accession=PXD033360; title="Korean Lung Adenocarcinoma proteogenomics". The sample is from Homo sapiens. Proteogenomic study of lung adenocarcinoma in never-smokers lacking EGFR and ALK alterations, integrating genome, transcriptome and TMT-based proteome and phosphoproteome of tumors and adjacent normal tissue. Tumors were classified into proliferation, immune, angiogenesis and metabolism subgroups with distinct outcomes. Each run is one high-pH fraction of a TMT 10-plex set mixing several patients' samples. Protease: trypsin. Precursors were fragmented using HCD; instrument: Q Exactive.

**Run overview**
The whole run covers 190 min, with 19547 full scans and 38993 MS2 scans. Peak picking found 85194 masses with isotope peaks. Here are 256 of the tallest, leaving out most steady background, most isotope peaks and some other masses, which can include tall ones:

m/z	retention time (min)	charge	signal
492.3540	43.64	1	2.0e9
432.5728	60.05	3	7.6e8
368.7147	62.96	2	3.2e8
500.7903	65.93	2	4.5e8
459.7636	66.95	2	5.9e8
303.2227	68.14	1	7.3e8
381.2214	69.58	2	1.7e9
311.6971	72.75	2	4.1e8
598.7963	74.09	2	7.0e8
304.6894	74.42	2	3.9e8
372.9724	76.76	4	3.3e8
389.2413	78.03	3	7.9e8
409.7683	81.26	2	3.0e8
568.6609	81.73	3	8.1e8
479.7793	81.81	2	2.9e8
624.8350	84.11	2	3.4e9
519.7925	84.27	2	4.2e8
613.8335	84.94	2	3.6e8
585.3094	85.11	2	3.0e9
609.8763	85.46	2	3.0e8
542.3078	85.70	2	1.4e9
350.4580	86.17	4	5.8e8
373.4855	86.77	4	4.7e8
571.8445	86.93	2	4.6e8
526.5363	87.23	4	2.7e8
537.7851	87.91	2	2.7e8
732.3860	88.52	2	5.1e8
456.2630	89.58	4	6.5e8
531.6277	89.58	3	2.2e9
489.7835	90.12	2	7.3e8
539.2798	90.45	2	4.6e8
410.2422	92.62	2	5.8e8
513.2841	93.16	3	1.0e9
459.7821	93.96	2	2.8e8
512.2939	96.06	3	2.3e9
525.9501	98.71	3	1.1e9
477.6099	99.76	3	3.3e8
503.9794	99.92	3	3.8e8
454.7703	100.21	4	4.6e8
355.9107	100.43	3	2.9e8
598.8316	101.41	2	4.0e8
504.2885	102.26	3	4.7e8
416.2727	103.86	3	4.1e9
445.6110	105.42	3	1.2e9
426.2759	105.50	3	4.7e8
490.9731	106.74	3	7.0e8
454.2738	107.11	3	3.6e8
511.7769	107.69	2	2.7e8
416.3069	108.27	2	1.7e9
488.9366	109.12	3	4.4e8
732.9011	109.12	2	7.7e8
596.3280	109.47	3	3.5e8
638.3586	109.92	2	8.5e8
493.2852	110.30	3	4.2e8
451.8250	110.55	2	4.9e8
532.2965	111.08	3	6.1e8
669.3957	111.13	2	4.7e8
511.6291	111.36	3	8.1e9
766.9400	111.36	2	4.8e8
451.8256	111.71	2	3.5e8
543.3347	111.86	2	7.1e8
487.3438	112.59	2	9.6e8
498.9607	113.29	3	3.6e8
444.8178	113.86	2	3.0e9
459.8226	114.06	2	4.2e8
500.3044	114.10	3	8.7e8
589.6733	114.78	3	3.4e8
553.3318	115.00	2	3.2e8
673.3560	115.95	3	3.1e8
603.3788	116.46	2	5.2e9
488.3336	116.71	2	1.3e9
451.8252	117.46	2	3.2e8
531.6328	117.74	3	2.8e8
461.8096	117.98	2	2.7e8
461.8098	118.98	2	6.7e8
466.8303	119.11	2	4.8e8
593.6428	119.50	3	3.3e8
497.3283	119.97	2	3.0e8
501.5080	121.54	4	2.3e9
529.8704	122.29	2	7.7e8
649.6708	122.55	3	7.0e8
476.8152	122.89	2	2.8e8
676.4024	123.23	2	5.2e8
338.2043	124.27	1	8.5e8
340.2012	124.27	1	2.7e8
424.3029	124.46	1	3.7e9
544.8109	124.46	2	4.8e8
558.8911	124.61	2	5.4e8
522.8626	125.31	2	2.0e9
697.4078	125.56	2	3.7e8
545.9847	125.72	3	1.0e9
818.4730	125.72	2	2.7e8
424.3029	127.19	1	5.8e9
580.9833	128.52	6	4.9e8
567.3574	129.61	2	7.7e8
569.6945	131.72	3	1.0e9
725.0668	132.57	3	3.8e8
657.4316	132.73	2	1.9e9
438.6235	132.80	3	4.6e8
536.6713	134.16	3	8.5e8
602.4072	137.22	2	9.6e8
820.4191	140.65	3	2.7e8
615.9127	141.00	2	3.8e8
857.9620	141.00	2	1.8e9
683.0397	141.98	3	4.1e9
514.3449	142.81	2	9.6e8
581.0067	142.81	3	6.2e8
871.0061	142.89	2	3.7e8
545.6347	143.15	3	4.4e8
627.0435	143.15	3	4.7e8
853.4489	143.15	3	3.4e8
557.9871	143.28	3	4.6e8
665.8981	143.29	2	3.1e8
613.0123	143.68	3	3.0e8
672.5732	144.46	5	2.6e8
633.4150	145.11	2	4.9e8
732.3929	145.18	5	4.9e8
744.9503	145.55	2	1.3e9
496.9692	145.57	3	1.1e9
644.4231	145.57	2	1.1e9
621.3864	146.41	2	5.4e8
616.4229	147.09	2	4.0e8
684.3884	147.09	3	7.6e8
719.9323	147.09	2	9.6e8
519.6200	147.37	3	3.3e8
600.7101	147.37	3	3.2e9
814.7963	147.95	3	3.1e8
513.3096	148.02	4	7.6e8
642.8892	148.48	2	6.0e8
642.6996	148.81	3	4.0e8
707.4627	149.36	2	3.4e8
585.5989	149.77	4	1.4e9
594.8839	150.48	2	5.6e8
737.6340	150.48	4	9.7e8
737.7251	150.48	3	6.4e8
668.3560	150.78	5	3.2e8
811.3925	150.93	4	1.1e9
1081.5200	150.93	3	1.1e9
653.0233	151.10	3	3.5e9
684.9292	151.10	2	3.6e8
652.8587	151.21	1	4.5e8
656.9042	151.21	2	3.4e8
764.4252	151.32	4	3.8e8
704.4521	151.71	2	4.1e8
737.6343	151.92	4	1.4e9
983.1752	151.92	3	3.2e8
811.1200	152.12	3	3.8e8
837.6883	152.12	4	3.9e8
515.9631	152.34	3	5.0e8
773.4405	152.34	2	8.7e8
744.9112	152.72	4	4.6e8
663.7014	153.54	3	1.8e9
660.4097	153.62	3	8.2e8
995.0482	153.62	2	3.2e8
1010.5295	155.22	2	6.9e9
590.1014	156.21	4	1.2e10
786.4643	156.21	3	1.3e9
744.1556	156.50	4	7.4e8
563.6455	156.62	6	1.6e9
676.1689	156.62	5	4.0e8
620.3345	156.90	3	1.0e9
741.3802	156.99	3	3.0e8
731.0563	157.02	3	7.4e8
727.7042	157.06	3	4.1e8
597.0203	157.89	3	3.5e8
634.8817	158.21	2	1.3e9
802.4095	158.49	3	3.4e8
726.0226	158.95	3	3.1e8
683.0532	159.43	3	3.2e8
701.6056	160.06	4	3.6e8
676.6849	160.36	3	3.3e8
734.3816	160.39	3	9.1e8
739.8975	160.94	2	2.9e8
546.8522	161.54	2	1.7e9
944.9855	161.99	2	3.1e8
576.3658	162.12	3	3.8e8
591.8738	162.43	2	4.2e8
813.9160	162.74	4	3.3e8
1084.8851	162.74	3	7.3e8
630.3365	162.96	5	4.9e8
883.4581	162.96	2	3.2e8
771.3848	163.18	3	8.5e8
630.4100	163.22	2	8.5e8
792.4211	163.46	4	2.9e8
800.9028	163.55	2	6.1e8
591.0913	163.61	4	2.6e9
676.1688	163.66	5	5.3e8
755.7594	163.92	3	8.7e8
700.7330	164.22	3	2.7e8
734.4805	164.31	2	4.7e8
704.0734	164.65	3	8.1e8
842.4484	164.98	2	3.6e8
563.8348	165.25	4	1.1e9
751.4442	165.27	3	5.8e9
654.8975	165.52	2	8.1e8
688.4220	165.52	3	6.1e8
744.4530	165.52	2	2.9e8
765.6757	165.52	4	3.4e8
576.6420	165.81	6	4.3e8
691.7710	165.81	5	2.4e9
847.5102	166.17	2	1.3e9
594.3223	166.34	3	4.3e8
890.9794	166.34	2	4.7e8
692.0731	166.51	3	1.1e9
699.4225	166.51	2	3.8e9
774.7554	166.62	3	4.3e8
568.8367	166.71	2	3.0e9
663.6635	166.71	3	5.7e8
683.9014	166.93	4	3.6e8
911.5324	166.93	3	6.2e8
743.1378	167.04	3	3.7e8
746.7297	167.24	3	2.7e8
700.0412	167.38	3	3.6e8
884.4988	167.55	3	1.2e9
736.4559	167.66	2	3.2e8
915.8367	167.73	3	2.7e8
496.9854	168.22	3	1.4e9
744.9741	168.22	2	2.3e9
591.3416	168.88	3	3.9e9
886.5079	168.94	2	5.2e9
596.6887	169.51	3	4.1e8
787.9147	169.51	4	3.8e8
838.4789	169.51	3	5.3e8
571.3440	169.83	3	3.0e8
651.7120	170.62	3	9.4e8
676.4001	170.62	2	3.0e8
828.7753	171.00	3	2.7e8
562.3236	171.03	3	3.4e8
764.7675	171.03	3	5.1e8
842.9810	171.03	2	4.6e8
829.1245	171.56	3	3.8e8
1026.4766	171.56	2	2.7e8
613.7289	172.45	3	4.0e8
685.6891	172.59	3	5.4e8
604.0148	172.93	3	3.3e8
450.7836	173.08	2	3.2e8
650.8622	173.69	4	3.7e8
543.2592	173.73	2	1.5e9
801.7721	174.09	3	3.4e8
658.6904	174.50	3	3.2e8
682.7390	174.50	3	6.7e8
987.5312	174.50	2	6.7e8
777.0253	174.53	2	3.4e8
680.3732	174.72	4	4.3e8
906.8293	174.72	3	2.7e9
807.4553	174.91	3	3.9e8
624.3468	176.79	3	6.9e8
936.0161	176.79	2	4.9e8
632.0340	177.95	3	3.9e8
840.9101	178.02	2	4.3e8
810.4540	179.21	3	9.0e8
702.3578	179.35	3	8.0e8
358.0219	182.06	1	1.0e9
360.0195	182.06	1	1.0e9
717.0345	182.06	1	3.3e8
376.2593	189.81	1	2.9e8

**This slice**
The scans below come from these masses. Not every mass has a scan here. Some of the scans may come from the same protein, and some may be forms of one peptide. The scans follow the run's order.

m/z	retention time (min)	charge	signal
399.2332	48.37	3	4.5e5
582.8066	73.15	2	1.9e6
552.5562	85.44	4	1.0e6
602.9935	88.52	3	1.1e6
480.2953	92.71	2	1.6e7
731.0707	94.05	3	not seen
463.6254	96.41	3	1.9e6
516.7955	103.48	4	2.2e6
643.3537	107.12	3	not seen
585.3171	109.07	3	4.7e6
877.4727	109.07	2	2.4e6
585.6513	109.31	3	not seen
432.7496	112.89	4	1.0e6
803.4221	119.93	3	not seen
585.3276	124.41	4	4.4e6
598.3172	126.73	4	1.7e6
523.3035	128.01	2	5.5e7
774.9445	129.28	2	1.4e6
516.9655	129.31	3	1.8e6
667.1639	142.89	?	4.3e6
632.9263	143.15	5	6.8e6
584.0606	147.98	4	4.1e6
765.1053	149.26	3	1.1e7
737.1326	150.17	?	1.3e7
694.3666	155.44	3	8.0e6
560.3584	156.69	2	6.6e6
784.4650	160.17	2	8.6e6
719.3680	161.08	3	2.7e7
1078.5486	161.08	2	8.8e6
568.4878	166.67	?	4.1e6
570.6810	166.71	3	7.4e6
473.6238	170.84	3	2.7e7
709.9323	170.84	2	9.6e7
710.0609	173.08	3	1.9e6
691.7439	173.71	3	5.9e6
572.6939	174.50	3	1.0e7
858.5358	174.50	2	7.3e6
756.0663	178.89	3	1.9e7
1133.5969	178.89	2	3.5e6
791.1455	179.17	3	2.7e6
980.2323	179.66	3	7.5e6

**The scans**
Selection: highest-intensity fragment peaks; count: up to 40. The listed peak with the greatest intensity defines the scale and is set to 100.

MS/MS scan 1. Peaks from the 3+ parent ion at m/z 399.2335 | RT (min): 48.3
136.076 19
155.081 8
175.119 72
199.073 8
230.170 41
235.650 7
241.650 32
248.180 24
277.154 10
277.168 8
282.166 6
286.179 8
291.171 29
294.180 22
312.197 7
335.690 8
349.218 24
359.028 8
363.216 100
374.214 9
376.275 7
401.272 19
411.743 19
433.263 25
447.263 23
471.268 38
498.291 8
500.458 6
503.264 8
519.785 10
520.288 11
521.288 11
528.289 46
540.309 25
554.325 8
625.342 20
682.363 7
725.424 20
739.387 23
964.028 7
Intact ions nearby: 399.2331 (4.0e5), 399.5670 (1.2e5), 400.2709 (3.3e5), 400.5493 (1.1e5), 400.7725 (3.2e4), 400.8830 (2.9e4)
Assignment: (tmt)-GR(me)GGPGPAQR, probability 0.90
Source protein: pre-mRNA 3' end processing protein WDR33 (WDR33, Q9C0J8)
Interpreted peaks:
ion	m/z
internal GP	155.081
y1	175.119
cleaved tag	230.170
b4²⁺	286.179
b6²⁺	363.216
y3	374.214
b7²⁺	411.743
b8²⁺	447.263
y4	471.268
y5	528.289
b4-NH3	554.325
y6	625.342
y7	682.363
b6	725.424
y8	739.387

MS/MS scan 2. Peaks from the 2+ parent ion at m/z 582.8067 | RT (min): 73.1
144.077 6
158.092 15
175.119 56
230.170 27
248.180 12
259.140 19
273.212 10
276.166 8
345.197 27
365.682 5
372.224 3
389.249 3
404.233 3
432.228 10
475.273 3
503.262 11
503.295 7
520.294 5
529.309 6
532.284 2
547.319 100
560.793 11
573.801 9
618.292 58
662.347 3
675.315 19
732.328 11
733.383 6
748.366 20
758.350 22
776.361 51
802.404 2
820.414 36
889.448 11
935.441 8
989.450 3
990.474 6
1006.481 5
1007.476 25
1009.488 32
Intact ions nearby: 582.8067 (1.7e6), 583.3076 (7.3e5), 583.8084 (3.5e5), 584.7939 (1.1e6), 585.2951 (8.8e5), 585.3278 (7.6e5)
Assignment: (tmt)-DSADGTITR, probability 0.99
Source protein: Sushi repeat-containing protein SRPX2 (SRPX2, O60687)
Interpreted peaks:
ion	m/z
y1-NH3	158.092
y1	175.119
cleaved tag	230.170
y2-NH3	259.140
y2	276.166
b1	345.197
y3-NH3	372.224
y3	389.249
a2	404.233
b2	432.228
a3	475.273
b3	503.262
y5-H2O	529.309
y5	547.319
p-H2O²⁺	573.801
b4	618.292
y6	662.347
b5	675.315
y7	733.383
a6	748.366
b6-H2O	758.350
b6	776.361
y8-H2O	802.404
y8	820.414
b7	889.448

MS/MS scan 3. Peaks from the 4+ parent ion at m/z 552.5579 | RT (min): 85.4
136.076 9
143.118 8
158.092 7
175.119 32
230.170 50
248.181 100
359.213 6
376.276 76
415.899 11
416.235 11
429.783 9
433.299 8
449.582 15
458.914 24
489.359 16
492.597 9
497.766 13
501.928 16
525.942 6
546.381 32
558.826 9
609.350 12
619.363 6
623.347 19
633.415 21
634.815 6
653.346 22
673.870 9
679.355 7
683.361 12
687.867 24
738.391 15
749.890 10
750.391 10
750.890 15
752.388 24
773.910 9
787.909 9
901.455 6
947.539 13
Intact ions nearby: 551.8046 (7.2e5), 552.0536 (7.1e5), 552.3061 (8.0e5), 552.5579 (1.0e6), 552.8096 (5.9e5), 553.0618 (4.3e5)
Assignment: (tmt)-K(tmt)RDEEEEEASGLK(tmt), probability 0.99
Source protein: N-alpha-acetyltransferase 16, NatA auxiliary subunit (NAA16, Q6N069)
Interpreted peaks:
ion	m/z
cleaved tag	230.170
y1	376.276
b6³⁺	415.899
b6³⁺ M+1	416.235
b3²⁺	429.783
b7³⁺	458.914
y2	489.359
b8³⁺	501.928
y3	546.381
b5²⁺	558.826
b6²⁺	623.347
y4	633.415
b7-NH3²⁺	679.355
b7²⁺	687.867
b8²⁺	752.388
b9²⁺	787.909

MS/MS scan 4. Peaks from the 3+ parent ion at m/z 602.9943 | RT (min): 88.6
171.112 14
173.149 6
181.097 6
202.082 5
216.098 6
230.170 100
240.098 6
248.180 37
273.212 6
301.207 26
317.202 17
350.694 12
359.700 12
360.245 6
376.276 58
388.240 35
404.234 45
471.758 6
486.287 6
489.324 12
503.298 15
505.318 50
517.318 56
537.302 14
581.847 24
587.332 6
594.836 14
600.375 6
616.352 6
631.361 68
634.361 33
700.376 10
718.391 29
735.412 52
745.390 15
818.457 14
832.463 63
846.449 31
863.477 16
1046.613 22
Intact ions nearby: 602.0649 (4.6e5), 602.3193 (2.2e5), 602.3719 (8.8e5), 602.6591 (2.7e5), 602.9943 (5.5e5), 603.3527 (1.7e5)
Assignment: (tmt)-SSLNSQQPTEEK(tmt) picked at isotope +1, probability 0.99
Source protein: E3 ubiquitin-protein ligase MYCBP2 (MYCBP2, O75592)
Interpreted peaks:
ion	m/z
internal NS	202.082
internal SQ	216.098
cleaved tag	230.170
b1	317.202
y1	376.276
b2	404.234
y6-H2O²⁺	471.758
a3	489.324
y2	505.318
b3	517.318
y3-H2O	616.352
b4	631.361
y3	634.361
b5-H2O	700.376
b5	718.391
y4	735.412
y11²⁺	745.390
a6	818.457
y5	832.463
b6	846.449

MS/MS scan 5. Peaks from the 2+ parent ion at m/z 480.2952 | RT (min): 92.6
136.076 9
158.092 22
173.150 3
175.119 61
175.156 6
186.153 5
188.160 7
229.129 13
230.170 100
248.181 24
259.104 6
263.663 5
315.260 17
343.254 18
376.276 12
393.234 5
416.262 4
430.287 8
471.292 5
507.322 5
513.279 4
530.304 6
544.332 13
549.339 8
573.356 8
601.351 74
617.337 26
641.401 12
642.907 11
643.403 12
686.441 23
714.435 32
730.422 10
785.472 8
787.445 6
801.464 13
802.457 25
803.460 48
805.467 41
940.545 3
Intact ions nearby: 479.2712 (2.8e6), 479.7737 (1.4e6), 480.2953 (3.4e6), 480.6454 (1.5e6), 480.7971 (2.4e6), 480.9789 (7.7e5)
Assignment: (tmt)-LSNGLAR, probability 0.99
Source protein: Drebrin (DBN1, Q16643)
Interpreted peaks:
ion	m/z
y1-NH3	158.092
y1	175.119
y2-NH3	229.129
cleaved tag	230.170
internal SNG	259.104
a1	315.260
b1	343.254
y4	416.262
b2	430.287
p-H2O²⁺	471.292
y5-NH3	513.279
y5	530.304
b3	544.332
a4	573.356
b4	601.351
y6	617.337
a5	686.441
b5	714.435
b6	785.472

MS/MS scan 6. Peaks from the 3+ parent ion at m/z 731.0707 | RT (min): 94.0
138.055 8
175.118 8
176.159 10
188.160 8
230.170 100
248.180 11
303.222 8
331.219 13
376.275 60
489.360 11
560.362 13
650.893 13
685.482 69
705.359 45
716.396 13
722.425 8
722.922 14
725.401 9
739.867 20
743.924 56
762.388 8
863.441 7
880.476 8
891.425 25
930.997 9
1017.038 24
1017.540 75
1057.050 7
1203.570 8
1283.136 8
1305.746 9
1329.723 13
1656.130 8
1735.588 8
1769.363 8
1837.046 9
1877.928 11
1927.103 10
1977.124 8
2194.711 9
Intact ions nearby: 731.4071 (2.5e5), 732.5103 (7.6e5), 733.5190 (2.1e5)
Assignment: (tmt)-TTASDGEQTTREPVLK(tmt), probability 0.99
Source protein: Metallophosphoesterase 1 (MPPE1, Q53F39)
Interpreted peaks:
ion	m/z
cleaved tag	230.170
a1	303.222
b1	331.219
y1	376.275
y2	489.360
y9²⁺	650.893
y4	685.482
b5	705.359
p-NH3³⁺	725.401
y11²⁺	743.924
b6	762.388
y14²⁺	880.476
b7	891.425
y15²⁺	930.997
b10-H2O	1203.570

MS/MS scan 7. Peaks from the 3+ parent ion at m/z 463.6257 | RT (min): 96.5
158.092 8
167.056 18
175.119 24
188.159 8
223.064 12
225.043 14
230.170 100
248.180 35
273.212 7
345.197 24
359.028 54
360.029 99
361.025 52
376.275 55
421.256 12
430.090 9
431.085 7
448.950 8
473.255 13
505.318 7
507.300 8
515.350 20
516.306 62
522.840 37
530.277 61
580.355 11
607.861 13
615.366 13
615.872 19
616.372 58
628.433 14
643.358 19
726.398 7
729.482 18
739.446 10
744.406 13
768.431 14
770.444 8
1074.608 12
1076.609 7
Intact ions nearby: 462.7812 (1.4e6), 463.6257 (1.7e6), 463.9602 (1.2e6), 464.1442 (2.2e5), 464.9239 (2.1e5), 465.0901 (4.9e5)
Assignment: (tmt)-DQGITLRK(tmt), probability 0.99
Source protein: Cyclin-D1-binding protein 1 (CCNDBP1, O95273)
Interpreted peaks:
ion	m/z
cleaved tag	230.170
b1	345.197
y1	376.275
b2	473.255
b7²⁺	507.300
y2-NH3	515.350
y7²⁺	522.840
b3	530.277
a4	615.366
y3-NH3	628.433
b4	643.358
b5-H2O	726.398
y4-NH3	729.482
b5	744.406

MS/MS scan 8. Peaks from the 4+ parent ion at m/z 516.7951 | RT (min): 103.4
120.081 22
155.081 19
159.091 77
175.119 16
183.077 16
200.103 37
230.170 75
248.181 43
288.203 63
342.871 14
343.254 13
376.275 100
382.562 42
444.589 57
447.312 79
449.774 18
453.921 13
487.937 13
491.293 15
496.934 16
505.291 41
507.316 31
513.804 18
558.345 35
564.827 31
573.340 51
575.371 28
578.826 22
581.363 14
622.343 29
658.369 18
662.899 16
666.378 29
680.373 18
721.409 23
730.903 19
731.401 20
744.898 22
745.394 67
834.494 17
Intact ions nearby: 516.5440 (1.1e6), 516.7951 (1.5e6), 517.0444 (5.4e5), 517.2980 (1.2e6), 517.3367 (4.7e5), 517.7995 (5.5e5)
Assignment: (tmt)-RINREQFWEQAK(tmt) picked at isotope +1, probability 0.99
Source protein: Drebrin (DBN1, Q16643)
Interpreted peaks:
ion	m/z
F immonium	120.081
W immonium	159.091
internal QA	200.103
cleaved tag	230.170
b6³⁺	342.871
y1	376.275
y2	447.312
b5²⁺	449.774
b8³⁺	453.921
b9³⁺	496.934
b6-NH3²⁺	505.291
b6²⁺	513.804
y3-NH3	558.345
y3	575.371
b7-NH3²⁺	578.826
b8²⁺	680.373
b9²⁺	744.898
b9²⁺ M+1	745.394

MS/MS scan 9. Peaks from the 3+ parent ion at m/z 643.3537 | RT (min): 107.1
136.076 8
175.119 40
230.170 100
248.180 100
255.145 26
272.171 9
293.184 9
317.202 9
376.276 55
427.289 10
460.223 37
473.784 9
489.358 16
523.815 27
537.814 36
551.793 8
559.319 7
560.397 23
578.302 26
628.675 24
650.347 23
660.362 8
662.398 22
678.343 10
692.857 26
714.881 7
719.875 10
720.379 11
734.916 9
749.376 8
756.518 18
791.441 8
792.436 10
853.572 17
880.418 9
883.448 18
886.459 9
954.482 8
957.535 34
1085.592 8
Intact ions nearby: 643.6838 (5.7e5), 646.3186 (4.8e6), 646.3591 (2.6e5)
Assignment: (tmt)-DDINRGAPSITSVTPR, probability 0.95
Source protein: TRAF family member-associated NF-kappa-B activator (TANK, Q92844)
Interpreted peaks:
ion	m/z
y1	175.119
cleaved tag	230.170
y2-NH3	255.145
y2	272.171
a1	317.202
b2	460.223
y5	559.319
b9²⁺	578.302
y6	660.362
b12-H2O²⁺	719.875
b12-H2O²⁺ M+1	720.379
y14²⁺	734.916
b6-NH3	883.448
b7-NH3	954.482
y9	957.535
y11	1085.592

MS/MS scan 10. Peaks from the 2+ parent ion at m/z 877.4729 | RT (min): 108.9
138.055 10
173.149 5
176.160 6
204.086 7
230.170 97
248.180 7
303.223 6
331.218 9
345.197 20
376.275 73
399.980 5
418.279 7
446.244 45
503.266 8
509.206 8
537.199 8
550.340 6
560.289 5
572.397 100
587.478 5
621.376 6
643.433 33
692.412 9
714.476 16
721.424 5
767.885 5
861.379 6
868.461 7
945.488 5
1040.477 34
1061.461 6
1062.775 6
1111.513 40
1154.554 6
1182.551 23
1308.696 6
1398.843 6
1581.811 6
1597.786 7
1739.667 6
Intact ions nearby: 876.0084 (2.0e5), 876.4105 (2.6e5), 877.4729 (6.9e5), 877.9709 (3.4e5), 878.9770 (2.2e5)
Assignment: (tmt)-TDGGTTDYAAPVK(tmt), probability 0.99
Source protein: Immunoglobulin heavy variable 3-15 (IGHV3-15, A0A0B4J1V0)
Interpreted peaks:
ion	m/z
cleaved tag	230.170
a1	303.223
b1	331.218
y1	376.275
b2	446.244
b3	503.266
b4	560.289
y3	572.397
y4	643.433
y5	714.476
p-H2O²⁺	868.461
b8	1040.477
b9	1111.513
a10	1154.554
b10	1182.551
y11	1308.696

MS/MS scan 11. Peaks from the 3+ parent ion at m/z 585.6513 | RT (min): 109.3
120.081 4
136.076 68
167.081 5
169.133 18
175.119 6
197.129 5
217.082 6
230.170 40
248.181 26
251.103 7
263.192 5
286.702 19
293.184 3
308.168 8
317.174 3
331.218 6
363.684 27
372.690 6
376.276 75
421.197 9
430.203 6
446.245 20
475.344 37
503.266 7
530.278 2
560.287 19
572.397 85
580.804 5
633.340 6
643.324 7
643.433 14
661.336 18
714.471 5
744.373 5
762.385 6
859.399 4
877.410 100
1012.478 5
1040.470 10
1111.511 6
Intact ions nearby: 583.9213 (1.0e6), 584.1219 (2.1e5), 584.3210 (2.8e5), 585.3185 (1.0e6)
Assignment: (tmt)-TDGGTTDYAAPVK(tmt) picked at isotope +1, probability 0.99
Source protein: Immunoglobulin heavy variable 3-15 (IGHV3-15, A0A0B4J1V0)
Interpreted peaks:
ion	m/z
Y immonium	136.076
internal PV-CO	169.133
internal PV	197.129
internal TD	217.082
cleaved tag	230.170
y3²⁺	286.702
b1	331.218
y1	376.276
b2	446.245
y2	475.344
b3	503.266
b4	560.287
y3	572.397
a5	633.340
b5-H2O	643.324
y4	643.433
b5	661.336
y5	714.471
b6-H2O	744.373
b6	762.385
b7-H2O	859.399
b7	877.410
a8	1012.478
b8	1040.470
b9	1111.511

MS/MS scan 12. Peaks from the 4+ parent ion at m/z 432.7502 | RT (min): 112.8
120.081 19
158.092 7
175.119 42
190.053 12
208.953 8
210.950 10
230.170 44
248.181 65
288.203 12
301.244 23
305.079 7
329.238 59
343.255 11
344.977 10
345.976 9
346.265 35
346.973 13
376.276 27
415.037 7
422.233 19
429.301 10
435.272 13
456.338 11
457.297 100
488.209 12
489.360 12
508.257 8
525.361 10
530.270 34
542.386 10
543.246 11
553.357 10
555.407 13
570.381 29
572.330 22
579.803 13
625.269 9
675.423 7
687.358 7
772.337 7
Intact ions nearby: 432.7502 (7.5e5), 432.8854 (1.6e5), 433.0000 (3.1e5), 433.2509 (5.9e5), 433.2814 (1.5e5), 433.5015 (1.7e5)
Assignment: (tmt)-VQLVTDRDHFIR, probability 0.99
Source protein: Transmembrane prolyl 4-hydroxylase (P4HTM, Q9NXG6)
Interpreted peaks:
ion	m/z
F immonium	120.081
y1-NH3	158.092
y1	175.119
cleaved tag	230.170
y2	288.203
a1	301.244
b1	329.238
y6²⁺	422.233
a2	429.301
y3	435.272
b2	457.297
internal TDRD	488.209
y8²⁺	530.270
a3	542.386
b3-NH3	553.357
b3	570.381
y4	572.330
y9²⁺	579.803
y5	687.358

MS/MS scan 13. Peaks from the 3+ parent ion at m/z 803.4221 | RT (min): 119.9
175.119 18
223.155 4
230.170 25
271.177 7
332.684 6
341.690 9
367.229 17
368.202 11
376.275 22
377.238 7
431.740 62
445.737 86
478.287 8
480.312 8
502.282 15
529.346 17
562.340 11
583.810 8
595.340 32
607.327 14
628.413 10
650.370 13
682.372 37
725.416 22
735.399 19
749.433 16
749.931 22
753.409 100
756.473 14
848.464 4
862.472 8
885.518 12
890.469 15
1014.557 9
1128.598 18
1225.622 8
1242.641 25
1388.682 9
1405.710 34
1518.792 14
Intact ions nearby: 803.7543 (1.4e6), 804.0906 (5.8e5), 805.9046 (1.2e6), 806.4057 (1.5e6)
Assignment: (tmt)-HIDSAHLYNNEEQVGLAIR, probability 0.99
Source protein: Aldo-keto reductase family 1 member C3 (AKR1C3, P42330) (or a close relative)
Interpreted peaks:
ion	m/z
y1	175.119
cleaved tag	230.170
y2-NH3	271.177
b4-H2O²⁺	332.684
b4²⁺	341.690
b1	367.229
b5-H2O²⁺	368.202
b6²⁺	445.737
b2	480.312
b7²⁺	502.282
y5	529.346
b8²⁺	583.810
b3	595.340
y6	628.413
b4	682.372
a5	725.416
b5-H2O	735.399
b5	753.409
y7	756.473
a6	862.472
y8	885.518
b6	890.469
y9	1014.557
y10	1128.598
y11-NH3	1225.622
y11	1242.641
y12-NH3	1388.682
y12	1405.710
y13	1518.792

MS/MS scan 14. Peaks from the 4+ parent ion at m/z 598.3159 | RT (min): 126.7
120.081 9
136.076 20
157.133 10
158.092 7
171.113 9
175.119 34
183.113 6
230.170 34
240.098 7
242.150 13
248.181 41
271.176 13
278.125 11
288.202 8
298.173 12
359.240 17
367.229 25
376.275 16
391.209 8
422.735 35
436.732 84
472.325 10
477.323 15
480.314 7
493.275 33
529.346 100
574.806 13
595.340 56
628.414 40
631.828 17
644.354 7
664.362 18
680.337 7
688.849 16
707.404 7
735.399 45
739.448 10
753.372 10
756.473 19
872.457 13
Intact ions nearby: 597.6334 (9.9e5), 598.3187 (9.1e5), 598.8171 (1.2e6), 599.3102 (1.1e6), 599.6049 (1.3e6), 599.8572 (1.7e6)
Compared with scan 13, the neutral mass is about 18.01 Da lighter. The peaks in common include that scan's b1, b2, b3, y1, y5, y6 and y7. Moved by the same mass, divided by the ion's charge: scan 13's b4 to 664.362, b5 to 735.399, b6 to 872.457, b6²⁺ to 436.732, b7²⁺ to 493.275.
Assignment: (tmt)-HIDS(-h2o)AHLYNNEEQVGLAIR, probability 0.85; something unlisted, probability 0.15
Source protein: Aldo-keto reductase family 1 member C3 (AKR1C3, P42330) (or a close relative)
Interpreted peaks:
ion	m/z
Y immonium	136.076
y1-NH3	158.092
internal GL	171.113
y1	175.119
cleaved tag	230.170
internal GLA	242.150
y2-NH3	271.176
internal S(-h2o)AH	278.125
y2	288.202
b3²⁺	298.173
y3	359.240
b1	367.229
internal S(-h2o)AHL	391.209
b6²⁺	436.732
y4	472.325
b2	480.314
b7²⁺	493.275
y5	529.346
b8²⁺	574.806
b3	595.340
y6	628.414
b9²⁺	631.828
b4	664.362
b10-NH3²⁺	680.337
b10²⁺	688.849
a5	707.404
b5	735.399
y7-NH3	739.448
b11²⁺	753.372
y7	756.473
b6	872.457

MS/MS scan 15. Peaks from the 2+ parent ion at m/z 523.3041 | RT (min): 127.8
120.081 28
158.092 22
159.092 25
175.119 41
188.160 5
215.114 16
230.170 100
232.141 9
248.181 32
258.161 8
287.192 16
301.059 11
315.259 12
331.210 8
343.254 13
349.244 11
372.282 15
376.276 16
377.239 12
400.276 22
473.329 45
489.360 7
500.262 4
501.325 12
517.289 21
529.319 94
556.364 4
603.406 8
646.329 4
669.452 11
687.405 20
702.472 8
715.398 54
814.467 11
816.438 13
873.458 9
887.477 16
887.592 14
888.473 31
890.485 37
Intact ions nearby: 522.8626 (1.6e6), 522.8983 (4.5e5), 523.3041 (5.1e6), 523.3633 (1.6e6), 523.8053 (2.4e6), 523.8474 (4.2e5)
Assignment: (tmt)-GLEWVGR, probability 0.99
Source protein: Immunoglobulin heavy variable 3-15 (IGHV3-15, A0A0B4J1V0) (or a close relative)
Interpreted peaks:
ion	m/z
y1-NH3	158.092
W immonium	159.092
y1	175.119
y2-NH3	215.114
cleaved tag	230.170
y2	232.141
b1	287.192
y3	331.210
a2	372.282
b2	400.276
y4-NH3	500.262
a3	501.325
y4	517.289
b3	529.319
y5	646.329
a4	687.405
b4	715.398
b5	814.467

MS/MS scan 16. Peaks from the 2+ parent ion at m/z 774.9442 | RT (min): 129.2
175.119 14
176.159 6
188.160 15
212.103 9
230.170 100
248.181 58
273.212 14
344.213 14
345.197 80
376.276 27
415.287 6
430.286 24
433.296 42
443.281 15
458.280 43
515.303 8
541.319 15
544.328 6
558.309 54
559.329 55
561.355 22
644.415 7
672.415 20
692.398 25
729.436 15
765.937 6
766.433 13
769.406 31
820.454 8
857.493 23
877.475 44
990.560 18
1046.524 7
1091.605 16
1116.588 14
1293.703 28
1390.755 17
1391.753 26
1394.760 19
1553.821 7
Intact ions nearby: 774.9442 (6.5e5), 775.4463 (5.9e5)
Assignment: (tmt)-DLTIGQMQGK(tmt), probability 0.99
Source protein: Protein phosphatase methylesterase 1 (PPME1, Q9Y570)
Interpreted peaks:
ion	m/z
cleaved tag	230.170
b1	345.197
y1	376.276
y2-H2O	415.287
a2	430.286
y2	433.296
b2	458.280
b3-H2O	541.319
y3-NH3	544.328
b3	559.329
y3	561.355
a4	644.415
b4	672.415
y4	692.398
b5	729.436
p-H2O²⁺	765.937
p-NH3²⁺	766.433
y5	820.454
b6	857.493
y6	877.475
y7	990.560
y8	1091.605
b8	1116.588

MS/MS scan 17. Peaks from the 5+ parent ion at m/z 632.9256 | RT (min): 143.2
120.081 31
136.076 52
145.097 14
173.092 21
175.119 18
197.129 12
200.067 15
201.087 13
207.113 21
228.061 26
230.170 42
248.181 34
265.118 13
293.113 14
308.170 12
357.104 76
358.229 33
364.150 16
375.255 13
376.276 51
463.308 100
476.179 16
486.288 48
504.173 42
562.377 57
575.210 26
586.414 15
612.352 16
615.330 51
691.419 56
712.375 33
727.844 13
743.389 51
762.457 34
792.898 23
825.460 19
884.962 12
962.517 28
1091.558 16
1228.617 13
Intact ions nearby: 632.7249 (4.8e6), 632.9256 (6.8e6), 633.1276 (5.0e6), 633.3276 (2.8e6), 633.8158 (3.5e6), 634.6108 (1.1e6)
Assignment: (tmt)-QQEQLTAAYEALLQDHEHLGTLHER picked at isotope +1, probability 0.99
Source protein: Protein Daple (CCDC88C, Q9P219)
Interpreted peaks:
ion	m/z
Y immonium	136.076
y1	175.119
cleaved tag	230.170
internal HLG	308.170
b1	358.229
internal AYE	364.150
b2	486.288
b3	615.330
y6	712.375
y12-NH3²⁺	727.844
b4	743.389
y13²⁺	792.898
y7	825.460
y15²⁺	884.962
y8	962.517
y9	1091.558
y10	1228.617

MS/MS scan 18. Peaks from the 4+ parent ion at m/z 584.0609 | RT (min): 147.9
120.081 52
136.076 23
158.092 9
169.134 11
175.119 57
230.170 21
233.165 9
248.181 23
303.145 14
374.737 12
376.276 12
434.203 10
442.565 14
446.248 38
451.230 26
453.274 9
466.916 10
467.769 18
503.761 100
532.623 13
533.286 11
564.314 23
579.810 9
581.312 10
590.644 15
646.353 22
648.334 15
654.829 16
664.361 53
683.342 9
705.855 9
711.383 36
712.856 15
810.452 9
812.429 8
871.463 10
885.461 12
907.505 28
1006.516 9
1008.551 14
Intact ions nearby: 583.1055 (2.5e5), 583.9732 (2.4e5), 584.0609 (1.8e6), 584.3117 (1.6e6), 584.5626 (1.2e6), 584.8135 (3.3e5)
Assignment: (tmt)-RYNLDDYRTPVFIFER, probability 0.99
Source protein: E3 ubiquitin-protein ligase UBR4 (UBR4, Q5T4S7)
Interpreted peaks:
ion	m/z
F immonium	120.081
Y immonium	136.076
y1-NH3	158.092
y1	175.119
cleaved tag	230.170
y3-NH3	434.203
b8³⁺	442.565
b5²⁺	446.248
y3	451.230
b6²⁺	503.761
y4	564.314
p-NH3⁴⁺	579.810
b12³⁺	590.644
b3-NH3	646.353
b8-NH3²⁺	654.829
y10²⁺	664.361
y5	711.383
y6	810.452
b12²⁺	885.461
y7	907.505
b6	1006.516
y8	1008.551

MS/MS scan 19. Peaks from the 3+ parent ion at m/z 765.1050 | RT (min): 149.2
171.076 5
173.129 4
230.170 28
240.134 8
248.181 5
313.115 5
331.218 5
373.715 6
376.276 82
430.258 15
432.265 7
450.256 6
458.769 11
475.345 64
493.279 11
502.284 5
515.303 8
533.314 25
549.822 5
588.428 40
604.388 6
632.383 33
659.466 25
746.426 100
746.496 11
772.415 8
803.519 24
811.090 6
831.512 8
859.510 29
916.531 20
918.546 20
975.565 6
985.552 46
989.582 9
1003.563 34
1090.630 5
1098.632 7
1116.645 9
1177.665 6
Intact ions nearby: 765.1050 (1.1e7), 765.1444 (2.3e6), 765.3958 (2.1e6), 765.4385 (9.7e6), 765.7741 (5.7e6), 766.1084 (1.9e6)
Assignment: (tmt)-TTTVNIGSISTADGSALVK(tmt), probability 0.99
Source protein: Exosome complex component RRP43 (EXOSC8, Q96B26)
Interpreted peaks:
ion	m/z
cleaved tag	230.170
b1	331.218
y1	376.276
b2	432.265
y2	475.345
b3-H2O	515.303
b3	533.314
y3	588.428
a4	604.388
b4	632.383
y4	659.466
b5	746.426
y5	746.496
y6	803.519
a6	831.512
b6	859.510
b7	916.531
y7	918.546
a8	975.565
b8-H2O	985.552
y8	989.582
b8	1003.563
y9	1090.630
b9-H2O	1098.632
b9	1116.645
y10	1177.665

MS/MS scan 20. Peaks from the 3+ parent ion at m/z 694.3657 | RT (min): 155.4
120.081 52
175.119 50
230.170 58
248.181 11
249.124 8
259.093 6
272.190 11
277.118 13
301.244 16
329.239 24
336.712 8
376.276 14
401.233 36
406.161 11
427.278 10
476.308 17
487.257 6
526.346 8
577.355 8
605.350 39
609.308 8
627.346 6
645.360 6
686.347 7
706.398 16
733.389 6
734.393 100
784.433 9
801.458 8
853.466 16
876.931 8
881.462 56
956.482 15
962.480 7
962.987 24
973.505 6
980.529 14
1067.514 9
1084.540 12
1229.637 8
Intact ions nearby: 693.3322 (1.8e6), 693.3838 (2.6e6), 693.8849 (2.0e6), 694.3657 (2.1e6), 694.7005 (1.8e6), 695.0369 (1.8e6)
Assignment: (tmt)-VFEEFVQGDEEVLRR, probability 0.99
Source protein: Inositol-trisphosphate 3-kinase A (ITPKA, P23677)
Interpreted peaks:
ion	m/z
F immonium	120.081
y1	175.119
cleaved tag	230.170
internal FE-CO	249.124
internal EE	259.093
y4²⁺	272.190
internal FE	277.118
a1	301.244
b1	329.239
y5²⁺	336.712
y6²⁺	401.233
internal FEE	406.161
y3-NH3	427.278
b2	476.308
y8²⁺	487.257
y4-NH3	526.346
a3	577.355
b3	605.350
a4	706.398
b4	734.393
y6-NH3	784.433
y6	801.458
a5	853.466
y14²⁺	876.931
b5	881.462
y8-NH3	956.482
y8	973.505
b6	980.529
y9-NH3	1084.540

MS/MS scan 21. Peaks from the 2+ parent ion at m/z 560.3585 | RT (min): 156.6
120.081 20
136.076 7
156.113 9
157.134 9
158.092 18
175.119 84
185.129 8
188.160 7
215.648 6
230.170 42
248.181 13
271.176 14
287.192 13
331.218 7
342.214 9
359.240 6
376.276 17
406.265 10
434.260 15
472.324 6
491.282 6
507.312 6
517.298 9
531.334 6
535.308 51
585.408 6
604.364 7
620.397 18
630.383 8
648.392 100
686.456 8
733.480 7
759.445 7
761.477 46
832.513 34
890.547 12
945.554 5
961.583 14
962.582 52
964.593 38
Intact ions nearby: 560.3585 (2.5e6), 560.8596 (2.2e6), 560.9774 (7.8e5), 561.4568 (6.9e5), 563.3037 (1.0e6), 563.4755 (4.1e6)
Assignment: (tmt)-GFTLIALR, probability 0.99
Source protein: Spondin-1 (SPON1, Q9HCB6)
Interpreted peaks:
ion	m/z
F immonium	120.081
internal IA-CO	157.134
y1-NH3	158.092
y1	175.119
internal IA	185.129
cleaved tag	230.170
y2-NH3	271.176
b1	287.192
y3-NH3	342.214
y3	359.240
a2	406.265
b2	434.260
y4	472.324
a3	507.312
b3-H2O	517.298
b3	535.308
y5	585.408
a4	620.397
b4-H2O	630.383
b4	648.392
y6	686.456
a5	733.480
b5	761.477
b6	832.513

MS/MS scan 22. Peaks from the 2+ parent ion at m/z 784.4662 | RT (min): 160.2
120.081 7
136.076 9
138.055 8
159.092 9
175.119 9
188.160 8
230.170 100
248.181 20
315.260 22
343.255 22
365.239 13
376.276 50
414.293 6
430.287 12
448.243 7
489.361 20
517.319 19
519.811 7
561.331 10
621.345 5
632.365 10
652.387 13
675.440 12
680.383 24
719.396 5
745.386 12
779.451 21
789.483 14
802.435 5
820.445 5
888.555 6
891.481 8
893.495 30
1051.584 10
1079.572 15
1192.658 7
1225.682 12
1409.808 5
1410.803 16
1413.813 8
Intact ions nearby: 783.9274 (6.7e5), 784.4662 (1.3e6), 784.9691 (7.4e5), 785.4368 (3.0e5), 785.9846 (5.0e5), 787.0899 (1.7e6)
Assignment: (tmt)-ISSYVNWIK(tmt), probability 0.99
Source protein: E3 ubiquitin-protein ligase UBR4 (UBR4, Q5T4S7)
Interpreted peaks:
ion	m/z
Y immonium	136.076
W immonium	159.092
cleaved tag	230.170
a1	315.260
b1	343.255
y1	376.276
b2	430.287
y2	489.361
b3	517.319
a4	652.387
y3	675.440
b4	680.383
b5	779.451
y4	789.483
y5	888.555
b6	893.495
a7	1051.584
b7	1079.572
b8	1192.658
y8	1225.682

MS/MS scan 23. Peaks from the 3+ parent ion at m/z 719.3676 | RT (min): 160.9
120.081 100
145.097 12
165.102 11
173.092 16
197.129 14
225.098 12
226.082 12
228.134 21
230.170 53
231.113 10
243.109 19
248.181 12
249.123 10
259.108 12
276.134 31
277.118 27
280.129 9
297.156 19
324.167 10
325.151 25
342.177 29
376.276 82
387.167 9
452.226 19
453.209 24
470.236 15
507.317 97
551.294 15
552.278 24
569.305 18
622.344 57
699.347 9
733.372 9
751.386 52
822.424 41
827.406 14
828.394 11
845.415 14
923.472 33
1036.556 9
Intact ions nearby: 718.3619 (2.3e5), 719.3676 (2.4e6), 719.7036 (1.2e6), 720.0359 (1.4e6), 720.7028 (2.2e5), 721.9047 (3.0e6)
Assignment: QNVQVFEFQLTAEDMK(tmt), probability 0.99
Source protein: Aldo-keto reductase family 1 member C3 (AKR1C3, P42330)
Interpreted peaks:
ion	m/z
F immonium	120.081
internal TA-CO	145.097
internal TA	173.092
b2-H2O	225.098
b2-NH3	226.082
internal VQ	228.134
cleaved tag	230.170
b2	243.109
internal FE-CO	249.123
internal FE-H2O	259.108
internal FQ	276.134
internal FE	277.118
b3-H2O	324.167
b3-NH3	325.151
b3	342.177
y1	376.276
b4-H2O	452.226
b4-NH3	453.209
b4	470.236
y2	507.317
b5-H2O	551.294
b5-NH3	552.278
b5	569.305
y3	622.344
b6-NH3	699.347
y4-H2O	733.372
y4	751.386
y5	822.424
b7-H2O	827.406
b7-NH3	828.394
b7	845.415
y6	923.472
y7	1036.556

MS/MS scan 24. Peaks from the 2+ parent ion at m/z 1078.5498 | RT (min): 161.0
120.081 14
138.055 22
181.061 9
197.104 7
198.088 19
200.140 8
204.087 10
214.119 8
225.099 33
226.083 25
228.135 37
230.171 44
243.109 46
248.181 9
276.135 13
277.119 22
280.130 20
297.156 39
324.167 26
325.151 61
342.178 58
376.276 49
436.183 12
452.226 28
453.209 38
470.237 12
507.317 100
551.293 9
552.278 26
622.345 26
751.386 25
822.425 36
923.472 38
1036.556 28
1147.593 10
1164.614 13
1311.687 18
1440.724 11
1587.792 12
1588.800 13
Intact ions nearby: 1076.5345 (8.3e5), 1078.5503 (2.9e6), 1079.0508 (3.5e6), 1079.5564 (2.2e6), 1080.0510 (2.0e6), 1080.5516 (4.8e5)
The same neutral mass as scan 23, at another charge and at about the same time. Shared peaks include that scan's b4, y1, y2, y3, y4, y5, y6 and y7.
Assignment: QNVQVFEFQLTAEDMK(tmt), probability 0.99
Source protein: Aldo-keto reductase family 1 member C3 (AKR1C3, P42330)
Interpreted peaks:
ion	m/z
F immonium	120.081
internal VQ-CO	200.140
internal NV	214.119
b2-H2O	225.099
b2-NH3	226.083
internal VQ	228.135
cleaved tag	230.171
b2	243.109
internal FQ	276.135
internal FE	277.119
b3-H2O	324.167
b3-NH3	325.151
b3	342.178
y1	376.276
b4-H2O	452.226
b4-NH3	453.209
b4	470.237
y2	507.317
b5-H2O	551.293
b5-NH3	552.278
y3	622.345
y4	751.386
y5	822.425
y6	923.472
y7	1036.556
y8-NH3	1147.593
y8	1164.614
y9	1311.687
y10	1440.724
y11	1587.792
y11 M+1	1588.800

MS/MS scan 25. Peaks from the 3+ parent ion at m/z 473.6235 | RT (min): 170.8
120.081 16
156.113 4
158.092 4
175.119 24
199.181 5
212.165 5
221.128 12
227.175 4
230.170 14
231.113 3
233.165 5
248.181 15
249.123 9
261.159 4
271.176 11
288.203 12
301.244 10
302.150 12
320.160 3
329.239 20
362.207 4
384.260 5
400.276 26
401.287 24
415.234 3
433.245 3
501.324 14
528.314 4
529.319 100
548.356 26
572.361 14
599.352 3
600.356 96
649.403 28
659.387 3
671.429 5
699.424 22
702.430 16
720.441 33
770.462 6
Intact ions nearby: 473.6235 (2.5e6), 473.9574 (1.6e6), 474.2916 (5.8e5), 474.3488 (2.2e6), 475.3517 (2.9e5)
Assignment: (tmt)-VAEAVATFLIR, probability 0.99
Source protein: Protein phosphatase methylesterase 1 (PPME1, Q9Y570)
Interpreted peaks:
ion	m/z
F immonium	120.081
y1-NH3	158.092
y1	175.119
internal LI-CO	199.181
internal TF-CO	221.128
internal LI	227.175
cleaved tag	230.170
internal TF-H2O	231.113
internal FL-CO	233.165
internal TF	249.123
internal FL	261.159
y2-NH3	271.176
y2	288.203
a1	301.244
internal ATF-H2O	302.150
internal ATF	320.160
b1	329.239
internal TFL	362.207
y3-NH3	384.260
b2	400.276
y3	401.287
internal ATFL	433.245
a3	501.324
b3	529.319
y4	548.356
a4	572.361
b4	600.356
y5	649.403
a5	671.429
b5	699.424
y6-H2O	702.430
y6	720.441
b6	770.462

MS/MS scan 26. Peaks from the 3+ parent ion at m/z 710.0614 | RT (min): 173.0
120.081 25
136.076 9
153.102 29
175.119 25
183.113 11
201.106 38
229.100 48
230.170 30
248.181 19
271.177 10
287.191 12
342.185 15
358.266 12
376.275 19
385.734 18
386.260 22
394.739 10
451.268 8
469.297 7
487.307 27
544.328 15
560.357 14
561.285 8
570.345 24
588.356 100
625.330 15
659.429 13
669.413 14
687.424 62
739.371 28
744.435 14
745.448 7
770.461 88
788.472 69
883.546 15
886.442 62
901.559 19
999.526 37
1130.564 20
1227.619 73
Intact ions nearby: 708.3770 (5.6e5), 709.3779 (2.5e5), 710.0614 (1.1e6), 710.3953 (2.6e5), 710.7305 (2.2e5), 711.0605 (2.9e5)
Assignment: (tmt)-GVTTVTLPMIFNSSYLR, probability 0.99
Source protein: E3 ubiquitin-protein ligase MYCBP2 (MYCBP2, O75592)
Interpreted peaks:
ion	m/z
F immonium	120.081
Y immonium	136.076
y1	175.119
internal PM-CO	201.106
internal PM	229.100
cleaved tag	230.170
y2-NH3	271.177
b1	287.191
internal LPM	342.185
a2	358.266
b2	386.260
y3	451.268
b3-H2O	469.297
b3	487.307
a4	560.357
b4-H2O	570.345
b4	588.356
y5	625.330
a5	659.429
b5-H2O	669.413
b5	687.424
y6	739.371
b6-H2O	770.461
b6	788.472
b7-H2O	883.546
y7	886.442
b7	901.559
y8	999.526
y9	1130.564
y10	1227.619

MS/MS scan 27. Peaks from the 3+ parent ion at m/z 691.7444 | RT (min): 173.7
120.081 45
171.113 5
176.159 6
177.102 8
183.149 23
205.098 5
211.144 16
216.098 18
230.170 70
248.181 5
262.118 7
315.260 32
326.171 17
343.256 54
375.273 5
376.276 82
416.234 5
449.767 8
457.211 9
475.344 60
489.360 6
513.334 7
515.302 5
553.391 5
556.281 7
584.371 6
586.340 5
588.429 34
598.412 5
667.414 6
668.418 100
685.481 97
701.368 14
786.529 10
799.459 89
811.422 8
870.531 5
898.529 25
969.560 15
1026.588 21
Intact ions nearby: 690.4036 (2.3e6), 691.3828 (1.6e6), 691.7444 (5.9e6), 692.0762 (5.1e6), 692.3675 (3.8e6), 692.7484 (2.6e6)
Assignment: (tmt)-IPLDMVAGFNTPLVK(tmt), probability 0.99
Source protein: BPI fold-containing family B member 1 (BPIFB1, Q8TDL5)
Interpreted peaks:
ion	m/z
F immonium	120.081
internal VA	171.113
internal GF-CO	177.102
internal PL-CO	183.149
internal GF	205.098
internal PL	211.144
internal NT	216.098
cleaved tag	230.170
internal FN	262.118
a1	315.260
internal PLD	326.171
b1	343.256
y1	376.276
internal PLDM	457.211
y2	475.344
b3	553.391
internal PLDMV	556.281
y3	588.429
b4	668.418
y4	685.481
y5	786.529
b5	799.459
a6	870.531
b6	898.529
b7	969.560
b8	1026.588

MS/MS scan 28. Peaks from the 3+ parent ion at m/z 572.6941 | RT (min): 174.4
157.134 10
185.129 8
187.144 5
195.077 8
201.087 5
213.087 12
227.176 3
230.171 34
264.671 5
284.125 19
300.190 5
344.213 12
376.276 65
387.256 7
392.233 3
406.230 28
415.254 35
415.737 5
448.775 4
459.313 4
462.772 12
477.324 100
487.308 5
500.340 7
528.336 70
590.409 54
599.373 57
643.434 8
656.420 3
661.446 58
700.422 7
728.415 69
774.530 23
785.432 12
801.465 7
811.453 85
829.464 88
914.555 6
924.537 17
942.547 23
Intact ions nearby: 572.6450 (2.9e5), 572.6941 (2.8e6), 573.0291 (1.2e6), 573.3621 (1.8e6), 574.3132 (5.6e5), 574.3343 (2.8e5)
Assignment: (tmt)-NAIAETIIALTK(tmt), probability 0.99
Source protein: E3 ubiquitin-protein ligase MYCBP2 (MYCBP2, O75592)
Interpreted peaks:
ion	m/z
internal AI-CO	157.134
internal AI	185.129
internal AE	201.087
internal II	227.176
cleaved tag	230.171
b1	344.213
y1	376.276
a2	387.256
b2	415.254
y2-H2O	459.313
y2	477.324
a3	500.340
b3	528.336
y3	590.409
b4	599.373
y4-H2O	643.434
y4	661.446
a5	700.422
b5	728.415
y5	774.530
a6	801.465
b6-H2O	811.453
b6	829.464
a7	914.555
b7-H2O	924.537
b7	942.547

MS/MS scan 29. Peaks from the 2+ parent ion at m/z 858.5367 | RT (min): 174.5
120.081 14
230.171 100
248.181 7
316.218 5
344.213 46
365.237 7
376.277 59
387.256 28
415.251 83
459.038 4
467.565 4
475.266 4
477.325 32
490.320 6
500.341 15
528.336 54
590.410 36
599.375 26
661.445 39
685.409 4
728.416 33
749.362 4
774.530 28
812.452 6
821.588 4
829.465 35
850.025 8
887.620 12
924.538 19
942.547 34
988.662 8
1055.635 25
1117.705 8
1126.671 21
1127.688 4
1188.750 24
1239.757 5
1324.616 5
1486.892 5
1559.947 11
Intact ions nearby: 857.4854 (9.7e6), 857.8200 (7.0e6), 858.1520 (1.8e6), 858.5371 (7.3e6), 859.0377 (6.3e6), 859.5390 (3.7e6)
The same neutral mass as scan 28, in a different charge state and at about the same time. Recurring here: scan 28's b5, b6, b7, y1, y2, y3, y4 and y5.
Assignment: (tmt)-NAIAETIIALTK(tmt), probability 0.99
Source protein: E3 ubiquitin-protein ligase MYCBP2 (MYCBP2, O75592)
Interpreted peaks:
ion	m/z
cleaved tag	230.171
a1	316.218
b1	344.213
y1	376.277
a2	387.256
b2	415.251
y2	477.325
a3	500.341
b3	528.336
y3	590.410
b4	599.375
y4	661.445
b5	728.416
y5	774.530
b6	829.465
p-NH3²⁺	850.025
y6	887.620
b7-H2O	924.538
b7	942.547
y7	988.662
b8	1055.635
y8	1117.705
b9	1126.671
y9	1188.750
b10	1239.757

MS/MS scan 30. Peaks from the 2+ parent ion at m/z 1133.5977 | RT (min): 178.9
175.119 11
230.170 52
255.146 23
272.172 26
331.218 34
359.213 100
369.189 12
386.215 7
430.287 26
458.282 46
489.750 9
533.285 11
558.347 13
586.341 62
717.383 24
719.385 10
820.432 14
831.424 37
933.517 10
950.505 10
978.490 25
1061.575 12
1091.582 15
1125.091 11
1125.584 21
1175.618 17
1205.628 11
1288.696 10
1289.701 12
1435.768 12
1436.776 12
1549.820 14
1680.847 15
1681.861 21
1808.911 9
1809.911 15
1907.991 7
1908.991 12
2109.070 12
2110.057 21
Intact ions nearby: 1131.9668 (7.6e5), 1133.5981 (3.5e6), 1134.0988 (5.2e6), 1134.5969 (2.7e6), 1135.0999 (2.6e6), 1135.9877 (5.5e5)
Assignment: (tmt)-EVQMNFLNQLTSVFNPR, probability 0.99
Source protein: E3 ubiquitin-protein ligase UBR4 (UBR4, Q5T4S7)
Interpreted peaks:
ion	m/z
y1	175.119
cleaved tag	230.170
y2-NH3	255.146
y2	272.172
a1	331.218
b1	359.213
y3-NH3	369.189
y3	386.215
a2	430.287
b2	458.282
y4	533.285
a3	558.347
b3	586.341
b4	717.383
y6	719.385
y7	820.432
b5	831.424
y8	933.517
a6	950.505
b6	978.490
y9	1061.575
b7	1091.582
p-NH3²⁺	1125.091
p-NH3²⁺ M+1	1125.584
y10	1175.618
b8	1205.628
y11	1288.696
y11 M+1	1289.701
y12	1435.768
y12 M+1	1436.776
y13	1549.820
y14	1680.847
y14 M+1	1681.861
y15	1808.911
y15 M+1	1809.911
y16	1907.991
y16 M+1	1908.991

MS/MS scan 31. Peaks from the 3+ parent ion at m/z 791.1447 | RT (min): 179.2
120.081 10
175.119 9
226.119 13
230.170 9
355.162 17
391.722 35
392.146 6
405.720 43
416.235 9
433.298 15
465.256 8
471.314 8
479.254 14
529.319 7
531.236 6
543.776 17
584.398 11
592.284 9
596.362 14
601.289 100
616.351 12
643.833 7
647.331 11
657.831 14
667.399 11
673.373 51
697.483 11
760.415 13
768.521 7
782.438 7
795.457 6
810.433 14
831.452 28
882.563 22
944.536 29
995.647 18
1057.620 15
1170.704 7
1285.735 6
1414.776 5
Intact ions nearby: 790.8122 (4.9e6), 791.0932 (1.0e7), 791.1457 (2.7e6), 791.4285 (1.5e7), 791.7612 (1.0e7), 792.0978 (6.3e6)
Assignment: (tmt)-QLLLANLPQELLQAYGK(tmt) picked at isotope +1, probability 0.99
Source protein: 11-beta-hydroxysteroid dehydrogenase type 2 (HSD11B2, P80365)
Interpreted peaks:
ion	m/z
cleaved tag	230.170
y2	433.298
b2	471.314
b3	584.398
y3	596.362
y4	667.399
b4	697.483
b5	768.521
y5	795.457
b6	882.563
b7	995.647

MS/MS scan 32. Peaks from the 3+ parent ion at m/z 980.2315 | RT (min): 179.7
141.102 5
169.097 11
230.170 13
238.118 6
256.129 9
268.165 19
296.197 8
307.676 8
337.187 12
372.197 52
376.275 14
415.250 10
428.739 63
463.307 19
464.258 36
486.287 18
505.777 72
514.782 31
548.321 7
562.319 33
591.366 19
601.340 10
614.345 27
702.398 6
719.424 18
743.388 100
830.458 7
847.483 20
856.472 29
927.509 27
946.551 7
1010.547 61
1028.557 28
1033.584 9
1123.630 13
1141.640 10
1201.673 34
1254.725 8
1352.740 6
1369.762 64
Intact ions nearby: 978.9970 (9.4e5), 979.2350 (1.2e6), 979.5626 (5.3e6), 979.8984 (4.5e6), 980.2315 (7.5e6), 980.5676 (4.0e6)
Assignment: (tmt)-NAAQELATLLLSLPAPASVQQQSK(tmt) picked at isotope +2, probability 0.99
Source protein: E3 ubiquitin-protein ligase UBR4 (UBR4, Q5T4S7)
Interpreted peaks:
ion	m/z
internal PA-CO	141.102
internal PA	169.097
cleaved tag	230.170
internal PAS-H2O	238.118
internal PAS	256.129
internal PAPA	337.187
y1	376.275
b2	415.250
y2	463.307
b3	486.287
y3	591.366
y9²⁺	601.340
b4	614.345
y4-NH3	702.398
y4	719.424
b5	743.388
y5-NH3	830.458
y5	847.483
b6	856.472
b7	927.509
y6	946.551
b8-H2O	1010.547
b8	1028.557
y7	1033.584
b9-H2O	1123.630
b9	1141.640
y9	1201.673
b10	1254.725
y11-NH3	1352.740
y11	1369.762

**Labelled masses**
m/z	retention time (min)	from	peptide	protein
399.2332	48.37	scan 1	(tmt)-GR(me)GGPGPAQR	WDR33
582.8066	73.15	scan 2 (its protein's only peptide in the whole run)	(tmt)-DSADGTITR	SRPX2 (rests on one peptide)
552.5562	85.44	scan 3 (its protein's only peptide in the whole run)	(tmt)-K(tmt)RDEEEEEASGLK(tmt)	NAA16 (rests on one peptide)
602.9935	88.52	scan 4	(tmt)-SSLNSQQPTEEK(tmt) picked at isotope +1	MYCBP2
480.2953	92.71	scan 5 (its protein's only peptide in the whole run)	(tmt)-LSNGLAR	DBN1 (rests on one peptide)
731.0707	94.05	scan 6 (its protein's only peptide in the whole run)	(tmt)-TTASDGEQTTREPVLK(tmt)	MPPE1 (rests on one peptide)
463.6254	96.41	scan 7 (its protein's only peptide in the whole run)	(tmt)-DQGITLRK(tmt)	CCNDBP1 (rests on one peptide)
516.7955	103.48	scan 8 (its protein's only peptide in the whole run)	(tmt)-RINREQFWEQAK(tmt) picked at isotope +1	DBN1 (rests on one peptide)
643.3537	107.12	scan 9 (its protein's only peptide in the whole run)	(tmt)-DDINRGAPSITSVTPR	TANK (rests on one peptide)
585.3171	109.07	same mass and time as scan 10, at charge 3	(tmt)-TDGGTTDYAAPVK(tmt)	IGHV3-15
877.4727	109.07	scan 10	(tmt)-TDGGTTDYAAPVK(tmt)	IGHV3-15
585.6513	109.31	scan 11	(tmt)-TDGGTTDYAAPVK(tmt) picked at isotope +1	IGHV3-15
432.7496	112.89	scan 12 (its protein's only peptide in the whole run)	(tmt)-VQLVTDRDHFIR	P4HTM (rests on one peptide)
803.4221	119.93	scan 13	(tmt)-HIDSAHLYNNEEQVGLAIR	AKR1C3 (or a close relative)
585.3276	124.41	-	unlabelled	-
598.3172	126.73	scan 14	(tmt)-HIDS(-h2o)AHLYNNEEQVGLAIR	AKR1C3 (or a close relative)
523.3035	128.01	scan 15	(tmt)-GLEWVGR	IGHV3-15 (or a close relative)
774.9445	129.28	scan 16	(tmt)-DLTIGQMQGK(tmt)	PPME1
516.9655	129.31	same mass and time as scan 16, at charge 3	(tmt)-DLTIGQMQGK(tmt)	PPME1
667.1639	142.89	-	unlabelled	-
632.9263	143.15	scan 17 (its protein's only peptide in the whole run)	(tmt)-QQEQLTAAYEALLQDHEHLGTLHER picked at isotope +1	CCDC88C (rests on one peptide)
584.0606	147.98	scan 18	(tmt)-RYNLDDYRTPVFIFER	UBR4
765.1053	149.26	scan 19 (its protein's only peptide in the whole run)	(tmt)-TTTVNIGSISTADGSALVK(tmt)	EXOSC8 (rests on one peptide)
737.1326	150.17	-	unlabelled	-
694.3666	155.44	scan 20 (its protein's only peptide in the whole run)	(tmt)-VFEEFVQGDEEVLRR	ITPKA (rests on one peptide)
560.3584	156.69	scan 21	(tmt)-GFTLIALR	SPON1
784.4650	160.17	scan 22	(tmt)-ISSYVNWIK(tmt)	UBR4
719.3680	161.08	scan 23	QNVQVFEFQLTAEDMK(tmt)	AKR1C3
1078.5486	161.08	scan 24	QNVQVFEFQLTAEDMK(tmt)	AKR1C3
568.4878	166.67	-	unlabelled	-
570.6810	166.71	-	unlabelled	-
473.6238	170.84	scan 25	(tmt)-VAEAVATFLIR	PPME1
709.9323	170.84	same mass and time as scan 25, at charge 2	(tmt)-VAEAVATFLIR	PPME1
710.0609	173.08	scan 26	(tmt)-GVTTVTLPMIFNSSYLR	MYCBP2
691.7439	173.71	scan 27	(tmt)-IPLDMVAGFNTPLVK(tmt)	BPIFB1
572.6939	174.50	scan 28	(tmt)-NAIAETIIALTK(tmt)	MYCBP2
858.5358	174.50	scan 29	(tmt)-NAIAETIIALTK(tmt)	MYCBP2
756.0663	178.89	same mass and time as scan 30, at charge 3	(tmt)-EVQMNFLNQLTSVFNPR	UBR4
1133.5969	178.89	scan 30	(tmt)-EVQMNFLNQLTSVFNPR	UBR4
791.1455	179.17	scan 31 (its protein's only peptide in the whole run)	(tmt)-QLLLANLPQELLQAYGK(tmt) picked at isotope +1	HSD11B2 (rests on one peptide)
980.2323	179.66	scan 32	(tmt)-NAAQELATLLLSLPAPASVQQQSK(tmt) picked at isotope +2	UBR4

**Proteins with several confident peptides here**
- Scans 4, 26, 28 and 29: 3 peptides of E3 ubiquitin-protein ligase MYCBP2 (MYCBP2, O75592). These scans cover residues 3070-3081, 4139-4155 and 4197-4208 of its 4678 residues.
- Scans 5 and 8: 2 peptides of Drebrin (DBN1, Q16643). These scans cover residues 133-139 and 174-185 of its 649 residues.
- Scans 10, 11 and 15: 2 peptides of Immunoglobulin heavy variable 3-15 (IGHV3-15, A0A0B4J1V0). These scans cover residues 63-69 and 74-86 of its 119 residues. 1 of the peptides could also come from a close relative.
- Scans 13, 14, 23 and 24: 2 peptides of Aldo-keto reductase family 1 member C3 (AKR1C3, P42330). These scans cover residues 48-66 and 279-294 of its 323 residues. 1 of the peptides could also come from a close relative.
- Scans 16 and 25: 2 peptides of Protein phosphatase methylesterase 1 (PPME1, Q9Y570). These scans cover residues 329-338 and 359-369 of its 386 residues.
- Scans 18, 22, 30 and 32: 4 peptides of E3 ubiquitin-protein ligase UBR4 (UBR4, Q5T4S7). These scans cover residues 188-204, 1047-1055, 2503-2526 and 4319-4334 of its 5183 residues.